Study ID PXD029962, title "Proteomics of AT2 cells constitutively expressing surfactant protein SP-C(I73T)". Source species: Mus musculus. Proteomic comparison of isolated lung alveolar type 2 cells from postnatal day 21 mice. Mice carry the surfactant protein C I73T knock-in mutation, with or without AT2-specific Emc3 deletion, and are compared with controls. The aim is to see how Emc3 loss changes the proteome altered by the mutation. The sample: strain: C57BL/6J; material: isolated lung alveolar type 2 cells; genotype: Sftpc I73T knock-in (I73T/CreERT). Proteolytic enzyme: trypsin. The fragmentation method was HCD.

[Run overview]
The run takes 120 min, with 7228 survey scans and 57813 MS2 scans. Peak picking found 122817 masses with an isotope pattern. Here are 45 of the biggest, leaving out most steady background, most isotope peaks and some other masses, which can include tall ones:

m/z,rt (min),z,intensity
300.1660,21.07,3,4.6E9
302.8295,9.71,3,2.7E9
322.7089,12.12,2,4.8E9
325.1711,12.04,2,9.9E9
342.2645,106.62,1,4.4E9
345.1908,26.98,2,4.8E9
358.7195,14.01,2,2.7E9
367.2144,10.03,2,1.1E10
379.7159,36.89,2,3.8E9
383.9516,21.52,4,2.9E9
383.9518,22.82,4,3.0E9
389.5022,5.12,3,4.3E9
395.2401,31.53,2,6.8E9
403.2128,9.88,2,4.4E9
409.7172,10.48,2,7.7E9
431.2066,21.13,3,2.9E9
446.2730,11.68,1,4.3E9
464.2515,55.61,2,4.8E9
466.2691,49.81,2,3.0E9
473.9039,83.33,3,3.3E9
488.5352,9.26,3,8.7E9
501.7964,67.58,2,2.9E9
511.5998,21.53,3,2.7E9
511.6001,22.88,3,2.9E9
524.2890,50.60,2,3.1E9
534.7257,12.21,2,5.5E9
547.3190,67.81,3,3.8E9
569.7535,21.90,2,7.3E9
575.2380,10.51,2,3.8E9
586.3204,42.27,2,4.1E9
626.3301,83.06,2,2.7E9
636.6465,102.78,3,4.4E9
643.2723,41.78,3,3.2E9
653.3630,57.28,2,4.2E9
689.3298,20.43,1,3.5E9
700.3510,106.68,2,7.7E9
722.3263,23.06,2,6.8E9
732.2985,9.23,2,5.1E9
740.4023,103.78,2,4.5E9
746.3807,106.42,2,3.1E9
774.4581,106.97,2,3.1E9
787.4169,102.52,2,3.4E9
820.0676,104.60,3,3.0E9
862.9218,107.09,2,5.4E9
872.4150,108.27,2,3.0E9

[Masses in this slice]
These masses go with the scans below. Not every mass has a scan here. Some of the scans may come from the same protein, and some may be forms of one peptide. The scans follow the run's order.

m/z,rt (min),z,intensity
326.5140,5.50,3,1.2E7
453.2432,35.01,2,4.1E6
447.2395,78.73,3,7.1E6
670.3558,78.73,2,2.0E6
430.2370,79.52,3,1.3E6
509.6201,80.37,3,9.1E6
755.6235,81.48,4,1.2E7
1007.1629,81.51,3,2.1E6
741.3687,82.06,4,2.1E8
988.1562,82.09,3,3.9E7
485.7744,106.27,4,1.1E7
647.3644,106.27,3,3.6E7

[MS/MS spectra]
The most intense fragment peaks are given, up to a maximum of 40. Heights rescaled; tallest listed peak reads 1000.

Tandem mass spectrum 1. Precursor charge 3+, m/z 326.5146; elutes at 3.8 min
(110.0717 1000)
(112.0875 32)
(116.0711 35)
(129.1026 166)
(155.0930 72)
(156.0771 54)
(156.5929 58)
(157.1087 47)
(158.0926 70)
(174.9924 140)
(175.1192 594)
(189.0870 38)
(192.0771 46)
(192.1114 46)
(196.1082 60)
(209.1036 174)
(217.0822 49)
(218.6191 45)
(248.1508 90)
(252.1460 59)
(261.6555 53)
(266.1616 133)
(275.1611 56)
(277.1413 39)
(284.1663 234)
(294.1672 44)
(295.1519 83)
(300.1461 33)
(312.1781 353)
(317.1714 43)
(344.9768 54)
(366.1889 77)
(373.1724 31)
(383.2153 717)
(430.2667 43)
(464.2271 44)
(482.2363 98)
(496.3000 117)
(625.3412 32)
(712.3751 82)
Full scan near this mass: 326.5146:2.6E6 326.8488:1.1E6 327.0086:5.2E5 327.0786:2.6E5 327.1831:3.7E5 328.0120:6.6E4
Suggested sequence: HEKTVAHR [0.45]; HKETVAHR [0.25]
Protein: Predicted gene, EG328264 (Gm5084, Q8CAZ1), if the peptide is right
Labelled peaks (first sequence): 110.07 -> H immonium, 112.09 -> R-NH3 immonium, 156.59 -> y2(2+), 157.11 -> y1-H2O, 158.09 -> y1-NH3, 175.12 -> y1, 192.11 -> y3(2+), 209.10 -> int(AH), 294.17 -> y2-H2O, 295.15 -> y2-NH3, 312.18 -> y2, 366.19 -> y3-NH3, 383.22 -> y3

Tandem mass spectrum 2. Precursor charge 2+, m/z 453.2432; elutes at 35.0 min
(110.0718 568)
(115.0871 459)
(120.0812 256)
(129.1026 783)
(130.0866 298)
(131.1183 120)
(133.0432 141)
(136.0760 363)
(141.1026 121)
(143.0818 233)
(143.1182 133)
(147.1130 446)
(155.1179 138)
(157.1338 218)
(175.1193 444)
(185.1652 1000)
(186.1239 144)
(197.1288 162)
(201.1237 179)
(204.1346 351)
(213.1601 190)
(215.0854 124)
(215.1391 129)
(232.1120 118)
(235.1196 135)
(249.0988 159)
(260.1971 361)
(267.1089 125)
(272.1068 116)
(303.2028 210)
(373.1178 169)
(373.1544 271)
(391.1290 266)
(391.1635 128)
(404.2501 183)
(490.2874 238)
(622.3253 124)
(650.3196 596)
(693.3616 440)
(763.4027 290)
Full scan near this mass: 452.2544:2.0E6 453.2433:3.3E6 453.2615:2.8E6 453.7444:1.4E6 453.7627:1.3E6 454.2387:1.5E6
Suggested sequence: AALC(cam)TELK [0.99]
Protein: Quinone oxidoreductase-like protein 2 (Cryzl2, Q3UNZ8)
Labelled peaks: 115.09 -> a2, 129.10 -> y1-H2O, 130.09 -> y1-NH3, 133.04 -> C(cam) immonium, 143.08 -> b2, 147.11 -> y1, 260.20 -> y2, 373.12 -> int(C(cam)TE-H2O), 391.13 -> int(C(cam)TE), 490.29 -> y4, 650.32 -> y5, 763.40 -> y6

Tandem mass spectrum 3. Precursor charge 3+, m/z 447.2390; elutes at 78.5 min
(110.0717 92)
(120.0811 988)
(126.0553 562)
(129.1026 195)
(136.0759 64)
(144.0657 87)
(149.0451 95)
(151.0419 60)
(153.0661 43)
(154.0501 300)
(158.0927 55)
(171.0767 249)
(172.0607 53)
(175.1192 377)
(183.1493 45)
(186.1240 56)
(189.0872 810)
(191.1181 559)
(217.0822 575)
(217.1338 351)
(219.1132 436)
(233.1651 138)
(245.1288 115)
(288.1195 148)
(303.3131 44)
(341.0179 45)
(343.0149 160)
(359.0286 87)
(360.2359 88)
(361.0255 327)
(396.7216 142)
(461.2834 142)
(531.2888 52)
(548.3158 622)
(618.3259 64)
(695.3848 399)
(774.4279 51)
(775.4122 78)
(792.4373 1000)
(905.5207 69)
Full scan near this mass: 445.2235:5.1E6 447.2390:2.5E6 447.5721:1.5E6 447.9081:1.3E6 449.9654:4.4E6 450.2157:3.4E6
Suggested sequence: SEAFLPFSTGKR [0.99]
Protein: Cytochrome P450 (Cyp2b13, A6H6J2)
Labelled peaks: 120.08 -> F immonium, 158.09 -> y1-NH3, 175.12 -> y1, 186.12 -> int(GK), 189.09 -> a2, 191.12 -> int(AF-CO), 217.08 -> b2, 217.13 -> int(PF-CO), 219.11 -> int(AF), 245.13 -> int(PF), 288.12 -> b3, 360.24 -> y3, 396.72 -> y7(2+), 461.28 -> y4, 531.29 -> y5-NH3, 548.32 -> y5, 618.33 -> y11-NH3(2+), 695.38 -> y6, 774.43 -> y7-H2O, 775.41 -> y7-NH3, 792.44 -> y7, 905.52 -> y8

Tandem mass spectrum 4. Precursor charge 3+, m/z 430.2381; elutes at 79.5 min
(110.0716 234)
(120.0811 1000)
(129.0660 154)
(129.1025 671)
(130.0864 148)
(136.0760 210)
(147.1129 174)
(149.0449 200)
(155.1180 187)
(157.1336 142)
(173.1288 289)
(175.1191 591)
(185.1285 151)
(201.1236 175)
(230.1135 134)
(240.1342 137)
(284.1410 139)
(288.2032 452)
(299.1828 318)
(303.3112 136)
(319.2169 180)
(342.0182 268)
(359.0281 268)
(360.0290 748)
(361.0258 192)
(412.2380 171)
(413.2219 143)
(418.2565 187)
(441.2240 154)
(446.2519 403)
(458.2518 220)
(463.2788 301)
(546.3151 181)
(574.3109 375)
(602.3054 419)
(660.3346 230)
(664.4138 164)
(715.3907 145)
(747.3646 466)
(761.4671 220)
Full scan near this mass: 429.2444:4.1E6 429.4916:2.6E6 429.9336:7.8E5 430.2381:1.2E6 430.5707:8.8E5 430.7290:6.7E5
Suggested sequence: RAAFQLGSPWR [0.99]
Protein: Aldehyde dehydrogenase, mitochondrial (Aldh2, P47738)
Labelled peaks: 120.08 -> F immonium, 175.12 -> y1, 299.18 -> b3, 413.22 -> y7-H2O(2+), 418.26 -> a4, 441.22 -> y3-NH3, 446.25 -> b4, 458.25 -> y3, 546.32 -> a5, 574.31 -> b5, 602.31 -> y5, 715.39 -> y6

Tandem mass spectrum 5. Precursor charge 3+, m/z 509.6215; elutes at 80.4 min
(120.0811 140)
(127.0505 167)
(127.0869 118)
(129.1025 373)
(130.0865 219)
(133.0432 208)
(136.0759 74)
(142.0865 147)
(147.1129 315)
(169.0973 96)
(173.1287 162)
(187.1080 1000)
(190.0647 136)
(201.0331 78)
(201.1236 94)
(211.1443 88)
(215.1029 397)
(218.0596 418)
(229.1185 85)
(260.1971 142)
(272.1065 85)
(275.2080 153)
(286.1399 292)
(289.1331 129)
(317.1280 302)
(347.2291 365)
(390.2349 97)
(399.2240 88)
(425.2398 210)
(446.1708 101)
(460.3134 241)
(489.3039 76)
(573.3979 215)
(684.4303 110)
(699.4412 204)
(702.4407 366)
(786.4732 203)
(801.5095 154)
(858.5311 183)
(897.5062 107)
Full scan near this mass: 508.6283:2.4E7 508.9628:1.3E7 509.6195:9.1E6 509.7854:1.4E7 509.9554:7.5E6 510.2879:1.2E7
Suggested sequence: DVVDALQSPLVDKK [0.99]
Protein: Acyl-coenzyme A thioesterase 1 (Acot1, O55137)
Labelled peaks: 129.10 -> y1-H2O, 130.09 -> y1-NH3, 147.11 -> y1, 187.11 -> a2, 215.10 -> b2, 275.21 -> y2, 286.14 -> int(VDA), 390.23 -> y3, 399.22 -> int(VDAL), 425.24 -> int(PLVD), 489.30 -> y4, 699.44 -> y6, 786.47 -> y7, 897.51 -> y8-NH3
Probably co-isolated: C(cam)GVEIISLK (2+), giving 218.06 -> b2, 260.20 -> y2, 317.13 -> b3, 347.23 -> y3, 446.17 -> b4, 460.31 -> y4, 573.40 -> y5, 702.44 -> y6, 801.51 -> y7, 858.53 -> y8

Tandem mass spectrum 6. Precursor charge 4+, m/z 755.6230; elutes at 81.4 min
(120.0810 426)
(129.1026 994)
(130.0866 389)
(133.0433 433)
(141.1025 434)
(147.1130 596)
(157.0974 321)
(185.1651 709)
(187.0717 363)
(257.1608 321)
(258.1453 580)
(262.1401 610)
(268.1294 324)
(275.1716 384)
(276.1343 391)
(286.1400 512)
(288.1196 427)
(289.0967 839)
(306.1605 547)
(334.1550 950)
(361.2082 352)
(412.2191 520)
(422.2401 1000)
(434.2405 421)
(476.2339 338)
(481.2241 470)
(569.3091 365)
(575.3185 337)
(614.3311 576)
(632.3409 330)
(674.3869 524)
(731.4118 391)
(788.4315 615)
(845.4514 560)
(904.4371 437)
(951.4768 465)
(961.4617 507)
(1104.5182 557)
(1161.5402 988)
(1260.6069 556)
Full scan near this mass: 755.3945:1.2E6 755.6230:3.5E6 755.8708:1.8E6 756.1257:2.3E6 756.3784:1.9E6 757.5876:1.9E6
Suggested sequence: (cam)-KTFPTVNPSTGEVIC(cam)QVAEGNKEDVDK [0.25]; KTFPTVNPSTGEVIC(cam)QVAEGNK(cam)EDVDK [0.05]
Protein: Aldehyde dehydrogenase, mitochondrial (Aldh2, P47738), if the peptide is right
Labelled peaks (first sequence): 120.08 -> F immonium, 129.10 -> y1-H2O, 130.09 -> y1-NH3, 133.04 -> C(cam) immonium, 147.11 -> y1, 262.14 -> y2, 268.13 -> int(PST-H2O), 286.14 -> int(PST), 288.12 -> int(TGE), 361.21 -> y3, 412.22 -> int(PTVN), 434.24 -> b3, 476.23 -> y4, 614.33 -> b5-H2O, 632.34 -> b5, 731.41 -> b6, 845.45 -> b7, 904.44 -> y8, 1104.52 -> y10

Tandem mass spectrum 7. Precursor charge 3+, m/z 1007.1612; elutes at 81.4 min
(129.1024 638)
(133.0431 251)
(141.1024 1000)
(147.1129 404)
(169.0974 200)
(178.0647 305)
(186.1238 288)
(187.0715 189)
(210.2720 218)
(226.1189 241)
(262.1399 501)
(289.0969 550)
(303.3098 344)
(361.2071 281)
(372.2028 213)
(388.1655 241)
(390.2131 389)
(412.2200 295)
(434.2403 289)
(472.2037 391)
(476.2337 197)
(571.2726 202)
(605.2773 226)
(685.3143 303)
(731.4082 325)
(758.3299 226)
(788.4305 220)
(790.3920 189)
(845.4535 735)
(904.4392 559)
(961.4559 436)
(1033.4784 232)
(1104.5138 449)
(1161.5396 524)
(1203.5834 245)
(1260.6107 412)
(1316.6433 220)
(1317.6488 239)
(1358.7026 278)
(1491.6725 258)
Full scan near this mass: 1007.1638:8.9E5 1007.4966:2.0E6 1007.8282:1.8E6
Suggested sequence: (cam)-KTFPTVNPSTGEVIC(cam)QVAEGNKEDVDK [0.50]; K(cam)TFPTVNPSTGEVIC(cam)QVAEGNKEDVDK [0.35]
Protein: Aldehyde dehydrogenase, mitochondrial (Aldh2, P47738)
Labelled peaks (first sequence): 129.10 -> y1-H2O, 133.04 -> C(cam) immonium, 147.11 -> y1, 186.12 -> b1, 262.14 -> y2, 361.21 -> y3, 388.17 -> int(C(cam)QV), 412.22 -> int(PTVN), 434.24 -> b3, 472.20 -> int(PSTGE), 476.23 -> y4, 571.27 -> int(PSTGEV), 605.28 -> y5, 731.41 -> b6, 845.45 -> b7, 904.44 -> y8, 1033.48 -> y9, 1104.51 -> y10, 1203.58 -> y11, 1316.64 -> b12, 1317.65 -> b12 iso1, 1491.67 -> y13

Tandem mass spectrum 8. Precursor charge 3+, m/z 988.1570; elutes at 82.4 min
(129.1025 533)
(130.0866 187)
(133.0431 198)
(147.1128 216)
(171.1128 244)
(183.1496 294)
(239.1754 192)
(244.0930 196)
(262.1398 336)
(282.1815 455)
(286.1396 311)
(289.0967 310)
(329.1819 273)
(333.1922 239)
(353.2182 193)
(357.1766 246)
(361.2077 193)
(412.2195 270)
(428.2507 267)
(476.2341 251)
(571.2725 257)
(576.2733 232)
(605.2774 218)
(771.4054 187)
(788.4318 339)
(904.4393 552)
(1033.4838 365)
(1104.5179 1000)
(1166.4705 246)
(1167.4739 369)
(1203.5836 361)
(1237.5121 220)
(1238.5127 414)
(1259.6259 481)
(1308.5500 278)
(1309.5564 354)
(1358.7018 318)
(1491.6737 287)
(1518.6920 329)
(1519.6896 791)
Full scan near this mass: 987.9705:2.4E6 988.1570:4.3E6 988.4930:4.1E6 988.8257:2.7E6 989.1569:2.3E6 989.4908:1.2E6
Suggested sequence: KTFPTVNPSTGEVIC(cam)QVAEGNKEDVDK [0.99]
Protein: Aldehyde dehydrogenase, mitochondrial (Aldh2, P47738)
Labelled peaks: 129.10 -> y1-H2O, 130.09 -> y1-NH3, 133.04 -> C(cam) immonium, 147.11 -> y1, 171.11 -> int(VA), 262.14 -> y2, 286.14 -> int(PST), 289.10 -> int(C(cam)Q), 329.18 -> b6-NH3(2+), 357.18 -> int(VAEG), 361.21 -> y3, 412.22 -> int(PTVN), 476.23 -> y4, 571.27 -> int(PSTGEV), 605.28 -> y5, 771.41 -> b7-NH3, 788.43 -> b7, 904.44 -> y8, 1033.48 -> y9, 1104.52 -> y10, 1203.58 -> y11, 1259.63 -> b12, 1358.70 -> b13, 1491.67 -> y13

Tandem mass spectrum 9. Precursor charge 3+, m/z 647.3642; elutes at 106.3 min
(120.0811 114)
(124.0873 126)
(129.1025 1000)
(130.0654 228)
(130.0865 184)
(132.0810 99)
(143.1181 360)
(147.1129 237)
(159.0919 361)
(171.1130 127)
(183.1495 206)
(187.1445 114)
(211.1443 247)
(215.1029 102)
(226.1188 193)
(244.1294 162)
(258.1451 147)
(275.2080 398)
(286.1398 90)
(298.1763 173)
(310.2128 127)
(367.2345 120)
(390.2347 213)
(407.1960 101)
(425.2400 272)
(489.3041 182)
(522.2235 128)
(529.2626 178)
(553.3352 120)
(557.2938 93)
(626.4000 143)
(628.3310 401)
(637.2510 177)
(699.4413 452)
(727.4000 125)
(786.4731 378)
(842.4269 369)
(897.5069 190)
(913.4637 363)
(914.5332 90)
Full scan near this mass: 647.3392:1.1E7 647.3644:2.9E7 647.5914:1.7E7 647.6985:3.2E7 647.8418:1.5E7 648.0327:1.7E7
Relative to scan 5, the neutral mass is about 413.23 Da heavier. The peaks in common include that scan's y1, y2, y3, y4, y6 and y7. Shifted by that mass: scan 5's b2 to 628.33 (b6 here).
Suggested sequence: DGLKDVVDALQSPLVDKK [0.99]
Protein: Acyl-coenzyme A thioesterase 1 (Acot1, O55137)
Labelled peaks: 129.10 -> y1-H2O, 130.09 -> y1-NH3, 143.12 -> int(GL-CO), 147.11 -> y1, 171.11 -> int(GL), 183.15 -> int(PL-CO), 211.14 -> int(PL), 215.10 -> int(DV), 244.13 -> int(KD), 258.15 -> a3, 275.21 -> y2, 286.14 -> b3, 298.18 -> int(SPL), 310.21 -> int(PLV), 390.23 -> y3, 425.24 -> int(PLVD), 489.30 -> y4, 529.26 -> b5, 553.34 -> int(PLVDK), 628.33 -> b6, 699.44 -> y6, 727.40 -> b7, 786.47 -> y7, 842.43 -> b8, 897.51 -> y8-NH3, 913.46 -> b9, 914.53 -> y8

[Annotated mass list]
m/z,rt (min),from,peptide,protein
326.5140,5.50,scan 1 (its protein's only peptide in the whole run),HEKTVAHR (only a guess),"Predicted gene, EG328264 (Q8CAZ1), if the peptide is right (rests on one peptide)"
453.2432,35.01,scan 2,AALC(cam)TELK,Cryzl2
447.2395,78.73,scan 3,SEAFLPFSTGKR,Cyp2b13
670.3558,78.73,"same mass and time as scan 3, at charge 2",SEAFLPFSTGKR,Cyp2b13
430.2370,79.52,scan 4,RAAFQLGSPWR,Aldh2
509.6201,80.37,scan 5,DVVDALQSPLVDKK,Acot1
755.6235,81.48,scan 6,(cam)-KTFPTVNPSTGEVIC(cam)QVAEGNKEDVDK (only a guess),"Aldh2, if the peptide is right"
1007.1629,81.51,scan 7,(cam)-KTFPTVNPSTGEVIC(cam)QVAEGNKEDVDK (site uncertain),Aldh2
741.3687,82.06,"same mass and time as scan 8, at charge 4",KTFPTVNPSTGEVIC(cam)QVAEGNKEDVDK,Aldh2
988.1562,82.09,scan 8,KTFPTVNPSTGEVIC(cam)QVAEGNKEDVDK,Aldh2
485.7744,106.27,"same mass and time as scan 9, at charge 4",DGLKDVVDALQSPLVDKK,Acot1
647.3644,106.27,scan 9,DGLKDVVDALQSPLVDKK,Acot1

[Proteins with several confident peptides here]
- Scans 4, 7 and 8: 2 peptides of Aldehyde dehydrogenase, mitochondrial (Aldh2, P47738). These scans cover residues 54-80 and 86-96 of its 519 residues. Scan 6 may belong here too.
- Scans 5 and 9: 2 peptides of Acyl-coenzyme A thioesterase 1 (Acot1, O55137). These scans cover residues 287-304 of its 419 residues.